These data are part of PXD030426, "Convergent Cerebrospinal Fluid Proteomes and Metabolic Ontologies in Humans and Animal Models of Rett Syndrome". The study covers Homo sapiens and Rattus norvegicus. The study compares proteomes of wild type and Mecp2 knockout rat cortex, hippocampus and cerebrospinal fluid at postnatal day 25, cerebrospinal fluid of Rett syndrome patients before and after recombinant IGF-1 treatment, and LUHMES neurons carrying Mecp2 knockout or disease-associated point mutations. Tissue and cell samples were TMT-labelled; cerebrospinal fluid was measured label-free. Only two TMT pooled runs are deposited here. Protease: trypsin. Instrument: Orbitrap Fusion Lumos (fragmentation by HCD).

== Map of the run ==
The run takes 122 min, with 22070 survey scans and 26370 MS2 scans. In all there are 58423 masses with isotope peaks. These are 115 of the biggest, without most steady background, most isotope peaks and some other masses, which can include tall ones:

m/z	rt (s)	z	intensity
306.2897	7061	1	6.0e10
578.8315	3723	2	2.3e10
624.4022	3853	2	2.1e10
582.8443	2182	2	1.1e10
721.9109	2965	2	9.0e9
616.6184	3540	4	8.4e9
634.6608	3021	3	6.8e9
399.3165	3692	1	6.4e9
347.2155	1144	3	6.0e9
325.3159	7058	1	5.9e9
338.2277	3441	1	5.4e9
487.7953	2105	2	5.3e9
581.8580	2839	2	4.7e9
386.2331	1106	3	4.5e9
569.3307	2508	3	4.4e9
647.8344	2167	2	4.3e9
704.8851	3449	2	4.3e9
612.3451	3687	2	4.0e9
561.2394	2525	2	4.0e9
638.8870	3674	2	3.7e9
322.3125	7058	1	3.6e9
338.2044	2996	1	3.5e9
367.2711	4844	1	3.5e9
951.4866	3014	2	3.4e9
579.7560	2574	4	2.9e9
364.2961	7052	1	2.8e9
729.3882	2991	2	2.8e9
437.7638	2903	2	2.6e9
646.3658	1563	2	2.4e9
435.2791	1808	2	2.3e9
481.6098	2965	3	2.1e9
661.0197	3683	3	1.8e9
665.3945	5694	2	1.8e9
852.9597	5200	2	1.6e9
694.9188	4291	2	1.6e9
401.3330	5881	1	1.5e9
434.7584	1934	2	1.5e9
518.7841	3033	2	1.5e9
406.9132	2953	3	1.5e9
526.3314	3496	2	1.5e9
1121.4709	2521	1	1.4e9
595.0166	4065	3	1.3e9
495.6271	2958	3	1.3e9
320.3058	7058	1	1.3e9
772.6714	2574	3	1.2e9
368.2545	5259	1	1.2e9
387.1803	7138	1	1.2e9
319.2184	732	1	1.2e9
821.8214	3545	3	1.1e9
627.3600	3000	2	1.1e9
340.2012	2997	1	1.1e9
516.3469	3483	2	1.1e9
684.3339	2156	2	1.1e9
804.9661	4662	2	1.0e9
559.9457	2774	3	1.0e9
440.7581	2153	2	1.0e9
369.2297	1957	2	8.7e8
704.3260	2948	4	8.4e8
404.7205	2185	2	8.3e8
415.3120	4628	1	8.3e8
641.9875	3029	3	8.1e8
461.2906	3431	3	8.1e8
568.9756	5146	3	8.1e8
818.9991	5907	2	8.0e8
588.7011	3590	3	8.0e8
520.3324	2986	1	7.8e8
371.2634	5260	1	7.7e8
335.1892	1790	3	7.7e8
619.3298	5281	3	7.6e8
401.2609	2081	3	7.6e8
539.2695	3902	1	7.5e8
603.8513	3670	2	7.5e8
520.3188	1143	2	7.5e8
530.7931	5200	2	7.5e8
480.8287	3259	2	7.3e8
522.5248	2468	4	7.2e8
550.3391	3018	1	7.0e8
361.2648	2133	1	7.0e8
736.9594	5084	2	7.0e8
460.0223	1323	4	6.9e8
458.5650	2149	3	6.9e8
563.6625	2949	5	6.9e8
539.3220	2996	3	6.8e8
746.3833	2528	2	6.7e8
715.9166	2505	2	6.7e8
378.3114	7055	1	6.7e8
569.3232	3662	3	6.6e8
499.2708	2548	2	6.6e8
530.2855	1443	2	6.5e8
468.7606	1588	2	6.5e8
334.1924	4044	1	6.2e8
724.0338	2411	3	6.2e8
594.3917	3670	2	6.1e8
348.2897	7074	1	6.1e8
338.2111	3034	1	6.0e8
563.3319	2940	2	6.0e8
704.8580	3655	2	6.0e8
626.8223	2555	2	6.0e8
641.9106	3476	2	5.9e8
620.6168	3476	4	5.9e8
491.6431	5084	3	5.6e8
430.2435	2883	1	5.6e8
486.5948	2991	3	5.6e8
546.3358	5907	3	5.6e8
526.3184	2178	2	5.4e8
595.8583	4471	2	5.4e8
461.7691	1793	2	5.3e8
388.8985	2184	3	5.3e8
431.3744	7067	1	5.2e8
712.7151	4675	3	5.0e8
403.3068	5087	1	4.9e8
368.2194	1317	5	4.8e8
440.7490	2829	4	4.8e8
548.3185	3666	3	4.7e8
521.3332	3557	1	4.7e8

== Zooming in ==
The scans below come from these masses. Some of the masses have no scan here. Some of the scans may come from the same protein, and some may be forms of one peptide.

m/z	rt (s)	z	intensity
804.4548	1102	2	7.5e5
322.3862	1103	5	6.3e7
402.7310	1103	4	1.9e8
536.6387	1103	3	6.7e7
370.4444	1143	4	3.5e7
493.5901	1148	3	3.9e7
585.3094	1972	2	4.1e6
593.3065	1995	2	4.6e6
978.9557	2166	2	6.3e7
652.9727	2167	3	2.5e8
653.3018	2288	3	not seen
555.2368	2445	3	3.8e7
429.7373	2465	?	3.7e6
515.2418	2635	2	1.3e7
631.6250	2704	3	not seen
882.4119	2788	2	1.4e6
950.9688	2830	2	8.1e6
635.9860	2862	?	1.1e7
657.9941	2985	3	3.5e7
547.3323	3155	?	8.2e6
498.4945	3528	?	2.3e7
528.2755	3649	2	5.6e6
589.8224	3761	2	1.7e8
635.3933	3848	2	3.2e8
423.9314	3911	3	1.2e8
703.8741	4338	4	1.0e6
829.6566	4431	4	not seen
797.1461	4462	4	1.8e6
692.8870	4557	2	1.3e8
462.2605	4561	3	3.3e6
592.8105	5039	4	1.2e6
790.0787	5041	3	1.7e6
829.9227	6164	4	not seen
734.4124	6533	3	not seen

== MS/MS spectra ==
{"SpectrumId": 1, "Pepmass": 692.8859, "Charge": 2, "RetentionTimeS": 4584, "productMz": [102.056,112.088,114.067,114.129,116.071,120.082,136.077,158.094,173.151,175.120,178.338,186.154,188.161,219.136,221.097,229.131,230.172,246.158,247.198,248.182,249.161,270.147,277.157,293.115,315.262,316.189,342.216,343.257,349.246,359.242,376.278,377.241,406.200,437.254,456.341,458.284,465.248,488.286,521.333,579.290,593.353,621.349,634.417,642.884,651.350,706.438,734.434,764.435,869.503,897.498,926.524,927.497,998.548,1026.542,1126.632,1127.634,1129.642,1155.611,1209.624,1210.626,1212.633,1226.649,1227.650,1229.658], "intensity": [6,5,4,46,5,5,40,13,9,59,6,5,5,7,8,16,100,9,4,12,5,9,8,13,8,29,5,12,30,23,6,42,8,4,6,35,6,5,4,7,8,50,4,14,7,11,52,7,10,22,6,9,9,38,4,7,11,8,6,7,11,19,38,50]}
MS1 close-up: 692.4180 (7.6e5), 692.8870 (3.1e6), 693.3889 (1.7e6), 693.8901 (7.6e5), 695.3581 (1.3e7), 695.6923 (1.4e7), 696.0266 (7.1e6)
Fragment matches: 175.120 y1, 246.158 y2, 359.242 y3, 488.286 y4, 651.350 y5, 764.435 y6, 927.497 y7, 458.284 b1, 621.349 b2, 734.434 b3, 897.498 b4, 1026.542 b5, 158.094 y1-NH3, 229.131 y2-NH3, 342.216 y3-NH3, 593.353 a2, 706.438 a3, 869.503 a4, 998.548 a5, 406.200 int LYE, 102.056 imm(E), 112.088 imm(R-NH3), 136.077 imm(Y), 230.172 whole tag
Best match: (+229.16)-K(+100.02)YLYEIAR 0.90

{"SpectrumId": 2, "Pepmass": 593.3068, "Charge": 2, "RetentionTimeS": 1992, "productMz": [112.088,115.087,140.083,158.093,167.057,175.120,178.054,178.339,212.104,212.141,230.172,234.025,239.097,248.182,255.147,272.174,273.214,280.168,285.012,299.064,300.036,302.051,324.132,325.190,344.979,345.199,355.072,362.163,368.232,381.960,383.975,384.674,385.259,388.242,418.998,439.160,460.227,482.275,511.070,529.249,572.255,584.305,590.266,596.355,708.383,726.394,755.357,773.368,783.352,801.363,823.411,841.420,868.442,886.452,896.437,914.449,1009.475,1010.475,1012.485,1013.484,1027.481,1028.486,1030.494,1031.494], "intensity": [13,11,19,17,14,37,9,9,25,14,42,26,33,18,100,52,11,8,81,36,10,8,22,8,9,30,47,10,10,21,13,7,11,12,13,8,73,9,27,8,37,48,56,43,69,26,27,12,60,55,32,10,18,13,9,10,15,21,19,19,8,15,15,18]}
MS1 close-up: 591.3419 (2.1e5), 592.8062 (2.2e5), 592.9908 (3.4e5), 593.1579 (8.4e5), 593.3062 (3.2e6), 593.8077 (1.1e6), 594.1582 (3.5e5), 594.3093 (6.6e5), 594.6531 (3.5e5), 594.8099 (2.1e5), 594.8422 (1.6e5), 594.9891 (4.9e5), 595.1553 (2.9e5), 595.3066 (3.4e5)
Fragment matches: no assignments
Best match: no reliable match

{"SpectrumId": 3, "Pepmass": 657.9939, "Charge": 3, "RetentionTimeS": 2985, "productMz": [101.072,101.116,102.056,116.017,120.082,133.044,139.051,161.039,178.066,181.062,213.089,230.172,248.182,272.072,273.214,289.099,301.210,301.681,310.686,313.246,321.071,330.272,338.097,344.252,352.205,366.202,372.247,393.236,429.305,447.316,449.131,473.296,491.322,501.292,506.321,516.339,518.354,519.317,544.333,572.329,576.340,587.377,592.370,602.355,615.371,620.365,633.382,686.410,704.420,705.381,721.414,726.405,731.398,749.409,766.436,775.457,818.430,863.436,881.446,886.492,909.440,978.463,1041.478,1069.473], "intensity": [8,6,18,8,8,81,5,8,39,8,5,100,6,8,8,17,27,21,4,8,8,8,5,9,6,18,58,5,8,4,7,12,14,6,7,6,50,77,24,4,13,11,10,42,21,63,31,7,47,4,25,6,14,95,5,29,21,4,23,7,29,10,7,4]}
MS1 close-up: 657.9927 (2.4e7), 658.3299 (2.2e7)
Fragment matches: 518.354 y3, 633.382 y4, 704.420 y5, 775.457 y6, 301.210 b1, 372.247 b2, 519.317 b3, 620.365 b4, 749.409 b5, 909.440 b6, 1069.473 b7, 615.371 y4-H2O, 686.410 y5-H2O, 886.492 y7-NH3, 602.355 b4-H2O, 731.398 b5-H2O, 273.214 a1, 344.252 a2, 491.322 a3, 592.370 a4, 721.414 a5, 881.446 a6, 1041.478 a7, 289.099 int C(+57.02)Q, 321.071 int C(+57.02)C(+57.02), 429.305 int K(+229.16)A, 449.131 int C(+57.02)C(+57.02)Q, 473.296 int DK(+229.16), 544.333 int ADK(+229.16), 101.072 imm(Q), 102.056 imm(E), 120.082 imm(F), 133.044 imm(C(cam)), 230.172 whole tag
Best match: (+229.16)-AAFTEC(+57.02)C(+57.02)QAADK(+229.16)AA 0.98

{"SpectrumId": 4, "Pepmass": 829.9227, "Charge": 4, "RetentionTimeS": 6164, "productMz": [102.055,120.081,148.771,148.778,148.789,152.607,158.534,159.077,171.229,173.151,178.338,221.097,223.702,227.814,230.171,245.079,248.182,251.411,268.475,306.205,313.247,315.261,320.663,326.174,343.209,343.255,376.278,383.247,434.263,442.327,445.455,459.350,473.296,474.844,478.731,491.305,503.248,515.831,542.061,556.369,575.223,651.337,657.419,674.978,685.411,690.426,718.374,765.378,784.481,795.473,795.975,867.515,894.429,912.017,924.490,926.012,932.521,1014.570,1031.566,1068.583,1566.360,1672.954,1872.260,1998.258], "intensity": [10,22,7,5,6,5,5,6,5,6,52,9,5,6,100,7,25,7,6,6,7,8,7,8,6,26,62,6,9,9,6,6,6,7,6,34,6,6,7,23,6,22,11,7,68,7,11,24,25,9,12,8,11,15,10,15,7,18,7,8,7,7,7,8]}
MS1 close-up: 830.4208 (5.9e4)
Fragment matches: 376.278 y1, 491.305 y2, 651.337 y3, 326.174 y3++, 765.378 y4, 894.429 y5, 343.255 b1, 442.327 b2, 556.369 b3, 685.411 b4, 784.481 b5, 1014.570 b7, 795.473 b10++, 926.012 b12++, 1068.583 b15++, 473.296 y2-H2O, 867.515 b6-H2O, 315.261 a1, 657.419 a4, 159.077 int SA, 245.079 int DE, 102.055 imm(E), 120.081 imm(F), 230.171 whole tag, 795.975 b10++ iso1
Best match: (+229.16)-LVNEVTEFAK(+229.16)TC(+57.02)VADESAENC(+57.02)DK(+229.16) 0.99

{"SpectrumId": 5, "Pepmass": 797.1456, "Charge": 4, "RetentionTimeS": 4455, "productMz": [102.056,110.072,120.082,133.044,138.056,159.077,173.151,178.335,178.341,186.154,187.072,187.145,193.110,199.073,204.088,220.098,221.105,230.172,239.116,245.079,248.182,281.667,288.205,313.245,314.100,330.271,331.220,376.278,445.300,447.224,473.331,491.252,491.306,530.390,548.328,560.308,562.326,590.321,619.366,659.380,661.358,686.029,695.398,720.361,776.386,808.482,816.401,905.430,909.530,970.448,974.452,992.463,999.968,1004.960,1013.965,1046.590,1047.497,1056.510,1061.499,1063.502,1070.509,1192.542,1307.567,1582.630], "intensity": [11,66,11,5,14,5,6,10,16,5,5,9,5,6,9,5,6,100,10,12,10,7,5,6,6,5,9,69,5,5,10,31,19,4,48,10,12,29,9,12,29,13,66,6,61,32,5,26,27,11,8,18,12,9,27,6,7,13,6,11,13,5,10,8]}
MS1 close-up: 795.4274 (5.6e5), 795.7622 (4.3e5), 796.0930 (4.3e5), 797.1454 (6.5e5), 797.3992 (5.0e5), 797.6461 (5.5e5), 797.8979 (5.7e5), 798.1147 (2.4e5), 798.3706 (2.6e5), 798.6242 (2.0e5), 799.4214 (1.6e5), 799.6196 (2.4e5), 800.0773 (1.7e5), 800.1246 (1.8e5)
Fragment matches: 376.278 y1, 491.306 y2, 548.328 y3, 695.398 y4, 808.482 y5, 909.530 y6, 1046.590 y7, 331.220 b1, 491.252 b2, 590.321 b3, 661.358 b4, 776.386 b5, 905.430 b6, 992.463 b7, 1063.502 b8, 1192.542 b9, 1307.567 b10, 1582.630 b12, 970.448 b13++, 1013.965 b14++, 1070.509 b15++, 974.452 b7-H2O, 1004.960 b14-H2O++, 1061.499 b15-H2O++, 562.326 a3, 159.077 int SA, 187.072 int AD, 221.105 int HT-H2O, 239.116 int HT, 245.079 int DE, 445.300 int K(+229.16)S, 720.361 int C(+57.02)DK(+229.16)S, 102.056 imm(E), 110.072 imm(H), 120.082 imm(F), 133.044 imm(C(cam)), 230.172 whole tag
Best match: (+229.16)-TC(+57.02)VADESAEN(+0.98)C(+57.02)DK(+229.16)SLHTLFGDK(+229.16) 0.98

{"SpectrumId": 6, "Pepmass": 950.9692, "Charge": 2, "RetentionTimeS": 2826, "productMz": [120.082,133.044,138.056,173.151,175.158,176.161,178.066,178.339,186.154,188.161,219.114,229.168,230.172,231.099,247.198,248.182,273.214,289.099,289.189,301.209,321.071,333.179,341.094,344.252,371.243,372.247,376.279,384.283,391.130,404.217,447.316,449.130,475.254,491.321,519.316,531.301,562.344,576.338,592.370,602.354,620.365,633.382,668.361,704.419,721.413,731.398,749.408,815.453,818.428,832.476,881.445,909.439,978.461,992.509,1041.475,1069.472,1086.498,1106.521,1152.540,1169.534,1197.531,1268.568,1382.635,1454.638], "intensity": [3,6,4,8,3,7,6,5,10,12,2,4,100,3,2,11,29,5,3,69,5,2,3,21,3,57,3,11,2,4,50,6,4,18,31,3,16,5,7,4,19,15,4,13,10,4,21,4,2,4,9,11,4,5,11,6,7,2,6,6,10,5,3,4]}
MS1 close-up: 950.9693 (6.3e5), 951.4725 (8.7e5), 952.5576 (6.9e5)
Against scan 3, this peptide measures about 71.04 Da lighter. Shared peaks include scan 3's b1, b2, b3, b4, b5, b6 and b7. Moved by the same mass: that scan's y3 to 447.316 (y2 here), y4 to 562.344 (y3 here), y5 to 633.382 (y4 here), y6 to 704.419 (y5 here).
Fragment matches: 447.316 y2, 562.344 y3, 633.382 y4, 704.419 y5, 832.476 y6, 992.509 y7, 1152.540 y8, 1382.635 y10, 301.209 b1, 372.247 b2, 519.316 b3, 620.365 b4, 749.408 b5, 909.439 b6, 1069.472 b7, 1197.531 b8, 1268.568 b9, 1454.638 b11, 815.453 y6-NH3, 602.354 b4-H2O, 731.398 b5-H2O, 273.214 a1, 344.252 a2, 491.321 a3, 592.370 a4, 721.413 a5, 881.445 a6, 1041.475 a7, 1169.534 a8, 219.114 int AF, 231.099 int TE, 289.099 int C(+57.02)Q, 321.071 int C(+57.02)C(+57.02), 391.130 int TEC(+57.02), 449.130 int C(+57.02)C(+57.02)Q, 120.082 imm(F), 133.044 imm(C(cam)), 230.172 whole tag
Best match: (+229.16)-AAFTEC(+57.02)C(+57.02)QAADK(+229.16)A 0.99

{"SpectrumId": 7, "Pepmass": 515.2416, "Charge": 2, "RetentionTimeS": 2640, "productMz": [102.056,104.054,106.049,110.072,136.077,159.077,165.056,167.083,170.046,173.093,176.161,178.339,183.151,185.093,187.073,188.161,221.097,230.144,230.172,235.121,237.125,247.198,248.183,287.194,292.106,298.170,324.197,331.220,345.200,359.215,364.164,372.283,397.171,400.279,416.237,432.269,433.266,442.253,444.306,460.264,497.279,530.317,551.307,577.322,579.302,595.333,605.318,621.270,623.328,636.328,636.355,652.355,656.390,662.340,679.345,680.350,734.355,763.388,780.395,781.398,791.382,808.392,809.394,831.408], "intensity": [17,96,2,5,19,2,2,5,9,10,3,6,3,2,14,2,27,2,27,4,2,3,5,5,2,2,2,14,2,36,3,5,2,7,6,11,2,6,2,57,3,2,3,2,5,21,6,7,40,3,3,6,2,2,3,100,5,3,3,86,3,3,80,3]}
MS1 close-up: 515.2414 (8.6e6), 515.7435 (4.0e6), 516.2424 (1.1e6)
Fragment matches: 221.097 y2, 359.215 b1, 460.264 b2, 623.328 b3, 680.350 b4, 809.394 b5, 442.253 b2-H2O, 605.318 b3-H2O, 662.340 b4-H2O, 791.382 b5-H2O, 331.220 a1, 432.269 a2, 595.333 a3, 652.355 a4, 781.398 a5, 159.077 int GE-CO, 187.073 int GE, 102.056 imm(E), 104.054 imm(M), 136.077 imm(Y), 230.172 whole tag
Best match: (+229.16)-ETYGEMA 0.90

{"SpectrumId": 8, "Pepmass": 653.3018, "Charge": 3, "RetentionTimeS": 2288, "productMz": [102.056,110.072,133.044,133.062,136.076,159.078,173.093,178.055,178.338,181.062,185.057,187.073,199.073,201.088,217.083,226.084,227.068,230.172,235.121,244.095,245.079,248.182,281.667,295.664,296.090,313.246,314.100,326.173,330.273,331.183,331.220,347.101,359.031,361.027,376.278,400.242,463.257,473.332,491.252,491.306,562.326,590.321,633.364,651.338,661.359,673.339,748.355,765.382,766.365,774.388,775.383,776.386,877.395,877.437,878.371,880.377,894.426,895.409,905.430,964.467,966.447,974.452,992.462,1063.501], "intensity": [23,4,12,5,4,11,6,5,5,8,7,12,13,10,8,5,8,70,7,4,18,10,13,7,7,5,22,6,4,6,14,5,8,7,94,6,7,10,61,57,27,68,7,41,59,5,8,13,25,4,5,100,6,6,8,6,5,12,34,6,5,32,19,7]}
Compared with scan 5, the neutral mass is about 1227.67 Da lighter. Recurring here: that scan's b3, b4, b5, b6, b7, b8, y1 and y2.
Fragment matches: 376.278 y1, 491.306 y2, 651.338 y3, 326.173 y3++, 766.365 y4, 895.409 y5, 966.447 y6, 331.220 b1, 491.252 b2, 590.321 b3, 661.359 b4, 776.386 b5, 905.430 b6, 992.462 b7, 1063.501 b8, 748.355 y4-H2O, 877.395 y5-H2O, 974.452 b7-H2O, 463.257 a2, 562.326 a3, 633.364 a4, 877.437 a6, 964.467 a7, 159.078 int SA, 173.093 int AE-CO, 187.073 int AD, 199.073 int ES-H2O, 201.088 int AE, 217.083 int ES, 227.068 int DE-H2O, 245.079 int DE, 102.056 imm(E), 133.044 imm(C(cam)), 230.172 whole tag
Best match: (+229.16)-TC(+57.02)VADESAEN(+0.98)C(+57.02)DK(+229.16) 0.95

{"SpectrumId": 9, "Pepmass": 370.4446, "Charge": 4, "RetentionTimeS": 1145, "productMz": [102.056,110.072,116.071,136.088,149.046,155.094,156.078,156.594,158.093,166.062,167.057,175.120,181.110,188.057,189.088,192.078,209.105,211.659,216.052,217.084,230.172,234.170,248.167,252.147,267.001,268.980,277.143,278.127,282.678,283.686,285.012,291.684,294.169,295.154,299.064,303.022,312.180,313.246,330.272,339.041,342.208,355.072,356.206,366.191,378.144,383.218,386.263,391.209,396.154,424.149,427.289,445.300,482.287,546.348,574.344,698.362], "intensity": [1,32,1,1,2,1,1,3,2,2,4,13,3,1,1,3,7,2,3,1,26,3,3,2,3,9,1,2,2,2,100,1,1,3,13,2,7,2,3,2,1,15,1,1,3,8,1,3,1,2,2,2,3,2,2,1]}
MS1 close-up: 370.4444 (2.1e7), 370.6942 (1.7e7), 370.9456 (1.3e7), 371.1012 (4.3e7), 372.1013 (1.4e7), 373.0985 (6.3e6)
Fragment matches: 175.120 y1, 312.180 y2, 156.594 y2++, 383.218 y3, 482.287 y4, 698.362 y6, 391.209 b4++, 366.191 b7+++, 158.093 y1-NH3, 294.169 y2-H2O, 295.154 y2-NH3, 102.056 imm(E), 110.072 imm(H), 230.172 whole tag
Best match: (+229.16)-DAHK(+100.02)SEVAHR 0.85 / anything else 0.15

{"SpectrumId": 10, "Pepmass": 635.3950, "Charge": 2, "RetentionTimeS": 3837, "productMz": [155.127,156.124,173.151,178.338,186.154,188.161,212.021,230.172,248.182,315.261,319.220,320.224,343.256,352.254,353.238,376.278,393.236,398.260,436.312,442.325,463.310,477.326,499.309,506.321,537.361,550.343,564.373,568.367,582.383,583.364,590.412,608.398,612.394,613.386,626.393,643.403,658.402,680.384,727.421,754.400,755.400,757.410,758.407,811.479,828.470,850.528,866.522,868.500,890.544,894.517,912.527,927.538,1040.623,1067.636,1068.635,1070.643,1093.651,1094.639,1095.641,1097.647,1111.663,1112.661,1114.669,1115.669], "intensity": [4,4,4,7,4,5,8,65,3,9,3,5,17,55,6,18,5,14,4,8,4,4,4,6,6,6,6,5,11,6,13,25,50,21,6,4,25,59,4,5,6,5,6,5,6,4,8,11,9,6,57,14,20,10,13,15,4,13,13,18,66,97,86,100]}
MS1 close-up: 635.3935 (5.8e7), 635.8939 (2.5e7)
Fragment matches: 376.278 y1, 477.326 y2, 590.412 y3, 727.421 y4, 828.470 y5, 927.538 y6, 343.256 b1, 442.325 b2, 680.384 b4, 894.517 b6, 315.261 a1, 866.522 a6, 626.393 precursor-H2O++, 230.172 whole tag
Best match: (+229.16)-LVTDLTK(+229.16) with a sodium ion in place of a proton (+21.982 Da); the site is not settled 0.40 / anything else 0.60

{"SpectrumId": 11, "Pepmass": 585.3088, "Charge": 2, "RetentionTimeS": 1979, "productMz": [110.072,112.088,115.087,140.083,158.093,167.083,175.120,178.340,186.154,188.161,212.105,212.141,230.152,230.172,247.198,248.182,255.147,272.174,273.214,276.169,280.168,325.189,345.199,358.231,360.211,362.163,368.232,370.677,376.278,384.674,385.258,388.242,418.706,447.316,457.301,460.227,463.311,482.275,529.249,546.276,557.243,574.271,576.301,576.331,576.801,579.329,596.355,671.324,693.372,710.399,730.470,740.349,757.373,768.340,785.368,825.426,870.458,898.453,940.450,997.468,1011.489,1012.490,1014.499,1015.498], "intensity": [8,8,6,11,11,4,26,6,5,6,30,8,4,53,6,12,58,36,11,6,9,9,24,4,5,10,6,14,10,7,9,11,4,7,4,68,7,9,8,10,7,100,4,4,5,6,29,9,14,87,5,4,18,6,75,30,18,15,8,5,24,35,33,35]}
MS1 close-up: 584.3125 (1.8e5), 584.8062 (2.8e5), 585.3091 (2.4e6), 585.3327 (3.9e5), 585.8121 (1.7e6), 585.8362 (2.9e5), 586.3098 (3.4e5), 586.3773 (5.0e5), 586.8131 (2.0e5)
Fragment matches: 175.120 y1, 272.174 y2, 385.258 y3, 596.355 y5, 710.399 y6, 825.426 y7, 345.199 b1, 460.227 b2, 574.271 b3, 671.324 b4, 785.368 b5, 898.453 b6, 158.093 y1-NH3, 255.147 y2-NH3, 368.232 y3-NH3, 482.275 y4-NH3, 579.329 y5-NH3, 693.372 y6-NH3, 557.243 b3-NH3, 768.340 b5-NH3, 546.276 a3, 757.373 a5, 870.458 a6, 576.801 precursor-NH3++, 212.105 int NP, 325.189 int PNL, 112.088 imm(R-NH3), 230.172 whole tag
Best match: (+229.16)-DDNPNLPR 0.99

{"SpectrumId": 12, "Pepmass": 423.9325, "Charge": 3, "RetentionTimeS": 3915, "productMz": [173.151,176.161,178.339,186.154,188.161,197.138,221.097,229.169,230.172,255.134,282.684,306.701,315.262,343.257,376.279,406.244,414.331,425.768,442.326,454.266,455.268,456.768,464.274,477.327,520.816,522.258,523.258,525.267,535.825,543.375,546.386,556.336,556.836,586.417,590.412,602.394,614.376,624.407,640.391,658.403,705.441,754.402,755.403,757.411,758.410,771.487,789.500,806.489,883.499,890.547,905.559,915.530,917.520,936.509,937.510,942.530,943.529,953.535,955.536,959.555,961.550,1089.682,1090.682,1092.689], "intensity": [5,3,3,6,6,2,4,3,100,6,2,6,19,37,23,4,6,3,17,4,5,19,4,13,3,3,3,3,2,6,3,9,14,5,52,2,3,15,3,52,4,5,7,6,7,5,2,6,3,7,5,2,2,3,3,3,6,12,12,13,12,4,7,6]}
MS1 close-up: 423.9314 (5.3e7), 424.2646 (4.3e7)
Fragment matches: 376.279 y1, 477.327 y2, 590.412 y3, 464.274 y6++, 343.257 b1, 442.326 b2, 543.375 b3, 455.268 y6-H2O++, 315.262 a1, 414.331 a2, 230.172 whole tag
Best match: (+229.16)-LVTDLTK(+229.16) with a sodium ion in place of a proton (+21.982 Da) (unlocalised) 0.90

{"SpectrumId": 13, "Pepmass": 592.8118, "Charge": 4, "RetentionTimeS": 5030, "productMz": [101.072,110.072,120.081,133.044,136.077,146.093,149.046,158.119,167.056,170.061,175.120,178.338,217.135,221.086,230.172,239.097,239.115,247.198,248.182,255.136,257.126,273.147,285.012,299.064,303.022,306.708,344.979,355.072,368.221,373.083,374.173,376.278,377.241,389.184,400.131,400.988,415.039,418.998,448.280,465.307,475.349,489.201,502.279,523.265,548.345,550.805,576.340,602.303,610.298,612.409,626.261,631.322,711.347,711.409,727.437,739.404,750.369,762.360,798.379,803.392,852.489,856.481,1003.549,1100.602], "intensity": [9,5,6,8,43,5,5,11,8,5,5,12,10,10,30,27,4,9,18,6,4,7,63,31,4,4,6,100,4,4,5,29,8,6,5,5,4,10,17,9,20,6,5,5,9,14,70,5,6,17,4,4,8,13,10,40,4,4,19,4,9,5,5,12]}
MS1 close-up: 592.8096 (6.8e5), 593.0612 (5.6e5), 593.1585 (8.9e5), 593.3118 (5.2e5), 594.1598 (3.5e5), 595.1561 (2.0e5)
Fragment matches: 376.278 y1, 475.349 y2, 612.409 y3, 306.708 y3++, 727.437 y4, 856.481 y5, 1003.549 y6, 502.279 y6++, 1100.602 y7, 550.805 y7++, 377.241 b1, 448.280 b2, 576.340 b3, 739.404 b4, 852.489 b5, 750.369 y10-NH3++, 548.345 a3, 711.409 a4, 374.173 int PFE, 489.201 int PFED, 626.261 int PFEDH, 101.072 imm(Q), 110.072 imm(H), 120.081 imm(F), 133.044 imm(C(cam)), 136.077 imm(Y), 230.172 whole tag
Best match: (+229.16)-FAQYLQQC(+57.02)PFEDHVK(+229.16) 0.99

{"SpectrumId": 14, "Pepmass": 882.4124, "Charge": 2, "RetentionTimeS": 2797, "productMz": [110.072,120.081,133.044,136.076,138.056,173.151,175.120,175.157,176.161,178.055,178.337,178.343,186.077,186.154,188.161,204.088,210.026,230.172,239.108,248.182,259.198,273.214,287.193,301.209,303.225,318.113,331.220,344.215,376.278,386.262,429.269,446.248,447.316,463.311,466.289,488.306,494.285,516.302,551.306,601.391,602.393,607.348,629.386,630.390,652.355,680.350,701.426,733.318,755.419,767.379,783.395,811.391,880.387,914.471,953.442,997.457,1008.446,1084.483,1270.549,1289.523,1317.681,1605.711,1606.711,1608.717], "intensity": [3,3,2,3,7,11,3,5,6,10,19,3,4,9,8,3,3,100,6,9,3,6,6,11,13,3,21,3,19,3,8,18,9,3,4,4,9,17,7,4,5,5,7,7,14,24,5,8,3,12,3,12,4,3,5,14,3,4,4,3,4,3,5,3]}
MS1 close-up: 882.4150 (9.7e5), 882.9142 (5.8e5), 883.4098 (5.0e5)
Fragment matches: 376.278 y1, 447.316 y2, 607.348 y3, 767.379 y4, 953.442 y6, 1084.483 y7, 1270.549 y9, 331.220 b1, 494.285 b2, 551.306 b3, 680.350 b4, 811.391 b5, 997.457 b7, 303.225 a1, 466.289 a2, 652.355 a4, 783.395 a5, 318.113 int GEM, 133.044 imm(C(cam)), 136.076 imm(Y), 230.172 whole tag
Best match: (+229.16)-TYGEMADC(+57.02)C(+57.02)AK(+229.16) 0.99

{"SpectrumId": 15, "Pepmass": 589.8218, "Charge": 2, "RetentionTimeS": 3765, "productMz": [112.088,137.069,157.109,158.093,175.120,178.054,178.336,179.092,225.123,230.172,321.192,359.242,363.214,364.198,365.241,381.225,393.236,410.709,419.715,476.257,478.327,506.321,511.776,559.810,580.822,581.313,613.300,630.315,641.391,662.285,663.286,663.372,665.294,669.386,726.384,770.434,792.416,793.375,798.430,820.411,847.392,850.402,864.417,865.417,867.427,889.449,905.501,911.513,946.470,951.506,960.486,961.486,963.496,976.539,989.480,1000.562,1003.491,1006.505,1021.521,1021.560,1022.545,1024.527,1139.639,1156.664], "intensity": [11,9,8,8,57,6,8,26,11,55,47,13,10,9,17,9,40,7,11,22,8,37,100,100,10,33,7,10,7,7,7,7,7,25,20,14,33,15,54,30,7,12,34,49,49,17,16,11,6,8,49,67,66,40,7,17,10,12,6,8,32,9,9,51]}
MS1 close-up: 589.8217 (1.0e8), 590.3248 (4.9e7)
Relative to scan 1, this peptide measures about 206.13 Da lighter. Recurring here: scan 1's y1 and y3. Moved by the same mass: scan 1's b5 to 820.411 (b4 here).
Fragment matches: 175.120 y1, 359.242 y3, 393.236 b1, 506.321 b2, 669.386 b3, 820.411 b4, 157.109 y1-H2O, 158.093 y1-NH3, 365.241 a1, 478.327 a2, 641.391 a3, 792.416 a4, 580.822 precursor-H2O++, 581.313 precursor-NH3++, 112.088 imm(R-NH3), 230.172 whole tag
Best match: (+229.16)-YLYEIAR + a sodium ion in place of a proton (+21.982 Da) (site open) 0.90

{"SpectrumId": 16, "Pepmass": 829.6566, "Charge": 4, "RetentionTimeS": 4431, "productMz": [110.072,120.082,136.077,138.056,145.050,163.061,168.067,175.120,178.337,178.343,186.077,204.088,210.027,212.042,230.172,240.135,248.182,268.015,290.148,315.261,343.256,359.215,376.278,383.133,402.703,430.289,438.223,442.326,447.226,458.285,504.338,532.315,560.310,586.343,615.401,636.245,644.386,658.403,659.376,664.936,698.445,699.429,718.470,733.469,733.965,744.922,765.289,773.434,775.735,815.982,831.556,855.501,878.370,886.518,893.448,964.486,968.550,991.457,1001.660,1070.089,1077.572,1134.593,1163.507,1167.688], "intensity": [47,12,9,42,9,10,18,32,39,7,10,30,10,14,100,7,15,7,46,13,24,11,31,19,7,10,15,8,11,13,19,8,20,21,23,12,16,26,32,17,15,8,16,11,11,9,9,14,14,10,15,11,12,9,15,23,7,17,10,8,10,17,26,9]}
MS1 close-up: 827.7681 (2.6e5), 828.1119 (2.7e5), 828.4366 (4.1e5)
Fragment matches: 175.120 y1, 290.148 y2, 636.245 y5, 765.289 y6, 878.370 y7, 991.457 y8, 1163.507 y10, 343.256 b1, 442.326 b2, 658.403 b4, 615.401 b7++, 664.936 b8++, 733.469 b9++, 775.735 b16+++, 315.261 a1, 110.072 imm(H), 230.172 whole tag, 733.965 b9++ iso1
Best match: (+229.16)-LVTDLTK(+229.16)VHTEC(+57.02)C(+57.02)HGDLLEC(+57.02)ADDR 0.99

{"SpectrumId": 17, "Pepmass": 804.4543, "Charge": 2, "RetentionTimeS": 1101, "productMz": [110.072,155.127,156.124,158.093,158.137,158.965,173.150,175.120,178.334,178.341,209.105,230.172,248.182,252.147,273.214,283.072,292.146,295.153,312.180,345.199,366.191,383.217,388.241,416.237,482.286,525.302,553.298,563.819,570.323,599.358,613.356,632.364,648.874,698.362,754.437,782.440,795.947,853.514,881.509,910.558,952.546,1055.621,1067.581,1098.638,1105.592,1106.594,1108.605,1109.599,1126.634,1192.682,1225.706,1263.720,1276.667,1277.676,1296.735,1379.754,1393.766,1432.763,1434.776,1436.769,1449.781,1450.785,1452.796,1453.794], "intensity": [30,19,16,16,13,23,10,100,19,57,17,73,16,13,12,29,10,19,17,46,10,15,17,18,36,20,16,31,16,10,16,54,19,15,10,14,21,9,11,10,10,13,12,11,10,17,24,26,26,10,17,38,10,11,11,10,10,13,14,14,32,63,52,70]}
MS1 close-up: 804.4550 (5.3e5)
Compared with scan 9, the neutral mass is about 129.14 Da heavier. The peaks in common include that scan's y1, y2, y3, y4 and y6.
Fragment matches: 175.120 y1, 312.180 y2, 383.217 y3, 482.286 y4, 698.362 y6, 1055.621 y7, 1192.682 y8, 1263.720 y9, 632.364 y9++, 345.199 b1, 416.237 b2, 553.298 b3, 910.558 b4, 1126.634 b6, 563.819 b6++, 1225.706 b7, 613.356 b7++, 1296.735 b8, 648.874 b8++, 158.093 y1-NH3, 295.153 y2-NH3, 366.191 y3-NH3, 1109.599 b6-NH3, 388.241 a2, 525.302 a3, 1098.638 a6, 795.947 precursor-NH3++, 209.105 int AH, 110.072 imm(H), 230.172 whole tag
Best match: (+229.16)-DAHK(+229.16)SEVAHR 0.99

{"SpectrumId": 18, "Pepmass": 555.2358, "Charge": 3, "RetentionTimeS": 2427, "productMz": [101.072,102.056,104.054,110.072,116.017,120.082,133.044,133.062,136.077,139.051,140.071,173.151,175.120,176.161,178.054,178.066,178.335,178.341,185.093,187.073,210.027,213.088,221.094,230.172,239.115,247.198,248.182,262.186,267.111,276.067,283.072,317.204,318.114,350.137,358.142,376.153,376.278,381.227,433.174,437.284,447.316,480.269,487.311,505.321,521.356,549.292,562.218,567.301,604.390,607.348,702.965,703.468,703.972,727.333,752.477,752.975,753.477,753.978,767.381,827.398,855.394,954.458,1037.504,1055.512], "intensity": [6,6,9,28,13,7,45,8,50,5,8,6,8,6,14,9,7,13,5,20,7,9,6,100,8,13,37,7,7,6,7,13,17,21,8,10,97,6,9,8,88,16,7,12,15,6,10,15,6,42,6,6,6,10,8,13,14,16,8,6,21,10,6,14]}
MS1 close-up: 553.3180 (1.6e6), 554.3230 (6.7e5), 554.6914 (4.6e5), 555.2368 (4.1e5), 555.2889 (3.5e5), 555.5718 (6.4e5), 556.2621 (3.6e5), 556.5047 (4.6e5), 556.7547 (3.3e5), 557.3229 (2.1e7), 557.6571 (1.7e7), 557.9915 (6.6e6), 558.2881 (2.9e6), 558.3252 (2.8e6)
Compared with scan 14, the neutral mass is about 100.12 Da lighter. Shared peaks include that scan's y1, y2, y3 and y4.
Fragment matches: 376.278 y1, 447.316 y2, 607.348 y3, 767.381 y4, 213.088 b2-H2O, 376.153 b3-H2O, 433.174 b4-H2O, 562.218 b5-H2O, 102.056 a1, 318.114 int GEM, 350.137 int YGE, 104.054 imm(M), 133.044 imm(C(cam)), 136.077 imm(Y), 230.172 whole tag
Best match: ETYGEMADC(+57.02)C(+57.02)AK(+229.16) 0.80 / anything else 0.20

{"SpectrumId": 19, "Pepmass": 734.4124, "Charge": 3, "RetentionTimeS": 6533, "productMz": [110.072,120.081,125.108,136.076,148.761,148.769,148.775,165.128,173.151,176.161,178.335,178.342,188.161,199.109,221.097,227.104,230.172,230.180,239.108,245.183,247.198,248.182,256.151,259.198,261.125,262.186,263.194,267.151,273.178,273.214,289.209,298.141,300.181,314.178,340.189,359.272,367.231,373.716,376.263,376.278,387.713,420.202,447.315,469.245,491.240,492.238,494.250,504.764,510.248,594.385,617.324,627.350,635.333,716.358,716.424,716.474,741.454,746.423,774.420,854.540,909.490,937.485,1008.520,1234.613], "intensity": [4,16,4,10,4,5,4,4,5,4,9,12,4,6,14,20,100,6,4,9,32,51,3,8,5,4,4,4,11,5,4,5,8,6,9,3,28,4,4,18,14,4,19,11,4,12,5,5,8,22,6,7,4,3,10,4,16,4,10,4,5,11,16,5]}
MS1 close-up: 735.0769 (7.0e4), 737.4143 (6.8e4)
Fragment matches: 376.278 y1, 447.315 y2, 594.385 y3, 741.454 y4, 854.540 y5, 367.231 b1, 627.350 b3, 314.178 b3++, 774.420 b4, 387.713 b4++, 937.485 b5, 469.245 b5++, 1008.520 b6, 504.764 b6++, 1234.613 b8, 909.490 y13-NH3++, 746.423 a4, 298.141 int APE, 340.189 int PEL, 110.072 imm(H), 120.081 imm(F), 136.076 imm(Y), 230.172 whole tag
Best match: (+229.16)-HPYFYAPELLFFAK(+229.16) 0.99

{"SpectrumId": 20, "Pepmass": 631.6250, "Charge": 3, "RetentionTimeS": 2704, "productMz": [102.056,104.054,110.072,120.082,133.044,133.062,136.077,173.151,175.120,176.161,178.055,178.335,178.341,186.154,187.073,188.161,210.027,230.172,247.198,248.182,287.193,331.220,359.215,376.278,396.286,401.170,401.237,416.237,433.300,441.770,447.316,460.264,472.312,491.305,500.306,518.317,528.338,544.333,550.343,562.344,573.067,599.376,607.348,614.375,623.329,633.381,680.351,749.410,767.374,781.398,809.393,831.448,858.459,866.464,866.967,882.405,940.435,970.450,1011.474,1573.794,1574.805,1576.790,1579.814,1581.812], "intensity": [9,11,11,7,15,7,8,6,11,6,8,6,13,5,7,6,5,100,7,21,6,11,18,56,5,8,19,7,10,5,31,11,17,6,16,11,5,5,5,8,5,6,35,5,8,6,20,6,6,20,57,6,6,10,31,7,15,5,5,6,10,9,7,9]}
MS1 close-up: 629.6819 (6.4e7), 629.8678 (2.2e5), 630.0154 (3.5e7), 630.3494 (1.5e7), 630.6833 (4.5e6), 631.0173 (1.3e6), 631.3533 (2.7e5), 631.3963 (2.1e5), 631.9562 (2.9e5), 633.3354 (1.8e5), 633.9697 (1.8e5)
Relative to scan 14, this peptide measures about 129.04 Da heavier. Recurring here: that scan's y1, y2, y3 and y4. Moved by the same mass: that scan's b1 to 460.264 (b2 here), b2 to 623.329 (b3 here), b3 to 680.351 (b4 here), b4 to 809.393 (b5 here), b5 to 940.435 (b6 here).
Fragment matches: 376.278 y1, 447.316 y2, 607.348 y3, 767.374 y4, 882.405 y5, 359.215 b1, 460.264 b2, 623.329 b3, 680.351 b4, 809.393 b5, 940.435 b6, 1011.474 b7, 331.220 a1, 781.398 a5, 102.056 imm(E), 104.054 imm(M), 133.044 imm(C(cam)), 136.077 imm(Y), 230.172 whole tag
Best match: (+229.16)-ETYGEMADC(+57.02)C(+57.02)AK(+229.16) 0.99

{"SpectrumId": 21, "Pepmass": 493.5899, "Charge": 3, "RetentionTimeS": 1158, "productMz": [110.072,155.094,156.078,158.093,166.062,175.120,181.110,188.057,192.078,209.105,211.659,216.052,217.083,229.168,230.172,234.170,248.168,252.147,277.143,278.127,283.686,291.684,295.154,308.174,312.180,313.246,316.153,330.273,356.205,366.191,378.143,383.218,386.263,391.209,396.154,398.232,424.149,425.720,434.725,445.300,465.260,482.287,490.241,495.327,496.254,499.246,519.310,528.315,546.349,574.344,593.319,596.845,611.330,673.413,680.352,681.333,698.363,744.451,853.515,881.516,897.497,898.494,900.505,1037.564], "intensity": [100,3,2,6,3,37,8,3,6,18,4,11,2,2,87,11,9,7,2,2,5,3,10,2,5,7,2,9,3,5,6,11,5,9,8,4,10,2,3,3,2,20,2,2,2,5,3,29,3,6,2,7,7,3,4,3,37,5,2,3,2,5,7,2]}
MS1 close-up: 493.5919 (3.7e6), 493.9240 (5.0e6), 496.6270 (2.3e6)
The same neutral mass as scan 9, in a different charge state and at about the same time. Shared peaks include scan 9's b4++, y1, y2, y3, y4 and y6.
Fragment matches: 175.120 y1, 312.180 y2, 383.218 y3, 482.287 y4, 611.330 y5, 698.363 y6, 391.209 b4++, 434.725 b5++, 499.246 b6++, 158.093 y1-NH3, 295.154 y2-NH3, 366.191 y3-NH3, 465.260 y4-NH3, 593.319 y5-H2O, 680.352 y6-H2O, 681.333 y6-NH3, 425.720 b5-H2O++, 490.241 b6-H2O++, 181.110 int AH-CO, 209.105 int AH, 217.083 int SE, 308.174 int VAH, 316.153 int K(+100.02)S, 110.072 imm(H), 230.172 whole tag
Best match: (+229.16)-DAHK(+100.02)SEVAHR 0.85 / anything else 0.15

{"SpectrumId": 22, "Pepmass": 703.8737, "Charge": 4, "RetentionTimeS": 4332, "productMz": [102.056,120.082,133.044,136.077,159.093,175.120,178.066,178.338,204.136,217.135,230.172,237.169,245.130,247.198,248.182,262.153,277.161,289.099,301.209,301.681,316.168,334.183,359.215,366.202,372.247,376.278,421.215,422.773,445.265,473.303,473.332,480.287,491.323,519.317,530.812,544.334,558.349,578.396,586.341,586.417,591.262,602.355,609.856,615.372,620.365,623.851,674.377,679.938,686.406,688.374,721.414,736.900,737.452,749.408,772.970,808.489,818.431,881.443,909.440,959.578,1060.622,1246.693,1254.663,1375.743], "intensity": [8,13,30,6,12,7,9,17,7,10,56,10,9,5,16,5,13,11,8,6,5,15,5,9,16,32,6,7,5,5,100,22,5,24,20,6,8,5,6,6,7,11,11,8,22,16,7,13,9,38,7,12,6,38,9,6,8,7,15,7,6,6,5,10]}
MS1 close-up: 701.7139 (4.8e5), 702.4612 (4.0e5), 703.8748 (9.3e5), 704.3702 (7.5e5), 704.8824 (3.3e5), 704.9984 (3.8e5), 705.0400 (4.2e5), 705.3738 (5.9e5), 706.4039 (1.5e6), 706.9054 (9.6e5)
Compared with scan 3, the neutral mass is about 840.51 Da heavier. Recurring here: scan 3's b1, b2, b3, b4, b5 and b6.
Fragment matches: 376.278 y1, 473.332 y2, 237.169 y2++, 586.417 y3, 679.938 y8++, 737.452 y9++, 772.970 y10++, 808.489 y11++, 301.209 b1, 372.247 b2, 519.317 b3, 620.365 b4, 749.408 b5, 909.440 b6, 602.355 b4-H2O, 491.323 a3, 721.414 a5, 881.443 a6, 544.334 int ADK(+229.16), 615.372 int AADK(+229.16), 102.056 imm(E), 120.082 imm(F), 133.044 imm(C(cam)), 230.172 whole tag
Best match: (+229.16)-AAFTEC(+57.02)C(+57.02)QAADK(+229.16)AAC(+57.02)LLPK(+229.16) 0.99

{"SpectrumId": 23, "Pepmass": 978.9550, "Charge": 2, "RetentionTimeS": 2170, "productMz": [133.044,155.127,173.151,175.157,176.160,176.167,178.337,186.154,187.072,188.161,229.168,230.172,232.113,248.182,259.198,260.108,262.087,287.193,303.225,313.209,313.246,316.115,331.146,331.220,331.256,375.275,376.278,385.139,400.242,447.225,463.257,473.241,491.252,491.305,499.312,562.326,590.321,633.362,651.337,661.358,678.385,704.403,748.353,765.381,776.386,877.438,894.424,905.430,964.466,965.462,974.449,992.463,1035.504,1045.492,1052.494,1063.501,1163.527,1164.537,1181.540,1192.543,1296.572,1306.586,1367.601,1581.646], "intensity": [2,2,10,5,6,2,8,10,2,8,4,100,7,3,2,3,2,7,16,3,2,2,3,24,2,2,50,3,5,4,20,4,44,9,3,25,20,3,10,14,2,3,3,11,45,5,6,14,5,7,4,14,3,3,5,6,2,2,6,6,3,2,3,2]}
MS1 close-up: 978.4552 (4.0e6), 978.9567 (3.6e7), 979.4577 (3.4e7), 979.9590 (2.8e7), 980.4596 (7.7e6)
Compared with scan 8, this peptide measures about 0.99 Da lighter. The peaks in common include scan 8's b4, b5, b6, b7, b8, y1, y2 and y3. Moved by the same mass: that scan's y4 to 765.381, y5 to 894.424, y6 to 965.462.
Fragment matches: 376.278 y1, 491.305 y2, 651.337 y3, 765.381 y4, 894.424 y5, 965.462 y6, 1052.494 y7, 1181.540 y8, 1296.572 y9, 1367.601 y10, 331.220 b1, 491.252 b2, 590.321 b3, 661.358 b4, 776.386 b5, 905.430 b6, 992.463 b7, 1063.501 b8, 1192.543 b9, 1306.586 b10, 1581.646 b12, 748.353 y4-NH3, 1163.527 y8-H2O, 473.241 b2-H2O, 974.449 b7-H2O, 1045.492 b8-H2O, 303.225 a1, 463.257 a2, 562.326 a3, 633.362 a4, 877.438 a6, 964.466 a7, 1035.504 a8, 187.072 int AD, 232.113 int C(+57.02)V-CO, 260.108 int C(+57.02)V, 316.115 int ADE, 331.146 int C(+57.02)VA, 133.044 imm(C(cam)), 230.172 whole tag, 1164.537 y8-H2O iso1
Best match: (+229.16)-TC(+57.02)VADESAENC(+57.02)DK(+229.16) 0.99

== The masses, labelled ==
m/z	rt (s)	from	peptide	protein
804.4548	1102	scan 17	(+229.16)-DAHK(+229.16)SEVAHR	ALB
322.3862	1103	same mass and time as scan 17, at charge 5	(+229.16)-DAHK(+229.16)SEVAHR	ALB
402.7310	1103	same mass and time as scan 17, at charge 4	(+229.16)-DAHK(+229.16)SEVAHR	ALB
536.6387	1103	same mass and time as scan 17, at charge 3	(+229.16)-DAHK(+229.16)SEVAHR	ALB
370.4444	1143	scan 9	(+229.16)-DAHK(+100.02)SEVAHR	ALB
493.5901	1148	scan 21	(+229.16)-DAHK(+100.02)SEVAHR	ALB
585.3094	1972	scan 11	(+229.16)-DDNPNLPR	ALB
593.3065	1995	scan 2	unknown	-
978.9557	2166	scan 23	(+229.16)-TC(+57.02)VADESAENC(+57.02)DK(+229.16)	ALB
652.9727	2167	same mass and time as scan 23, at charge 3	(+229.16)-TC(+57.02)VADESAENC(+57.02)DK(+229.16)	ALB
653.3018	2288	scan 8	(+229.16)-TC(+57.02)VADESAEN(+0.98)C(+57.02)DK(+229.16)	ALB
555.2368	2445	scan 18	ETYGEMADC(+57.02)C(+57.02)AK(+229.16) (uncertain)	ALB, if the peptide is right
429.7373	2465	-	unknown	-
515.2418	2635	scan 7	(+229.16)-ETYGEMA	ALB
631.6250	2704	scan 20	(+229.16)-ETYGEMADC(+57.02)C(+57.02)AK(+229.16)	ALB
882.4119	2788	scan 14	(+229.16)-TYGEMADC(+57.02)C(+57.02)AK(+229.16)	ALB
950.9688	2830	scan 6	(+229.16)-AAFTEC(+57.02)C(+57.02)QAADK(+229.16)A	ALB
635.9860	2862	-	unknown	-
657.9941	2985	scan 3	(+229.16)-AAFTEC(+57.02)C(+57.02)QAADK(+229.16)AA	ALB
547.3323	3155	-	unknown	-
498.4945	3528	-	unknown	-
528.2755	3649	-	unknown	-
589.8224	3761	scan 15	(+229.16)-YLYEIAR, carrying a sodium ion in place of a proton (+21.982 Da) at an undetermined site	ALB
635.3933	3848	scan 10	(+229.16)-LVTDLTK(+229.16) and a sodium ion in place of a proton (+21.982 Da), position not fixed by the fragments (only a guess)	ALB, if the peptide is right
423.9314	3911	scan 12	(+229.16)-LVTDLTK(+229.16) with a sodium ion in place of a proton (+21.982 Da) (unlocalised)	ALB
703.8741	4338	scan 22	(+229.16)-AAFTEC(+57.02)C(+57.02)QAADK(+229.16)AAC(+57.02)LLPK(+229.16)	ALB
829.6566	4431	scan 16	(+229.16)-LVTDLTK(+229.16)VHTEC(+57.02)C(+57.02)HGDLLEC(+57.02)ADDR	ALB
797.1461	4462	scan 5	(+229.16)-TC(+57.02)VADESAEN(+0.98)C(+57.02)DK(+229.16)SLHTLFGDK(+229.16)	ALB
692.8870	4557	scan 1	(+229.16)-K(+100.02)YLYEIAR	ALB
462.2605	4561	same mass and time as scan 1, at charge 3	(+229.16)-K(+100.02)YLYEIAR	ALB
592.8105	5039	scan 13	(+229.16)-FAQYLQQC(+57.02)PFEDHVK(+229.16)	ALB
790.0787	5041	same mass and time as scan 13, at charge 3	(+229.16)-FAQYLQQC(+57.02)PFEDHVK(+229.16)	ALB
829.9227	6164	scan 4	(+229.16)-LVNEVTEFAK(+229.16)TC(+57.02)VADESAENC(+57.02)DK(+229.16)	ALB
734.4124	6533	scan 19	(+229.16)-HPYFYAPELLFFAK(+229.16)	ALB

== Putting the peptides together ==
- Scans 1, 3, 4, 5, 6, 7, 8, 9, 11, 12, 13, 14, 15, 16, 17, 19, 20, 21, 22 and 23: 17 peptides of Albumin (ALB, P02768, Homo sapiens). These scans cover residues 25-34, 51-97, 106-117, 131-138, 161-168, 170-183, 187-205 and 258-281 of its 609 residues. Scans 10 and 18 may belong here too.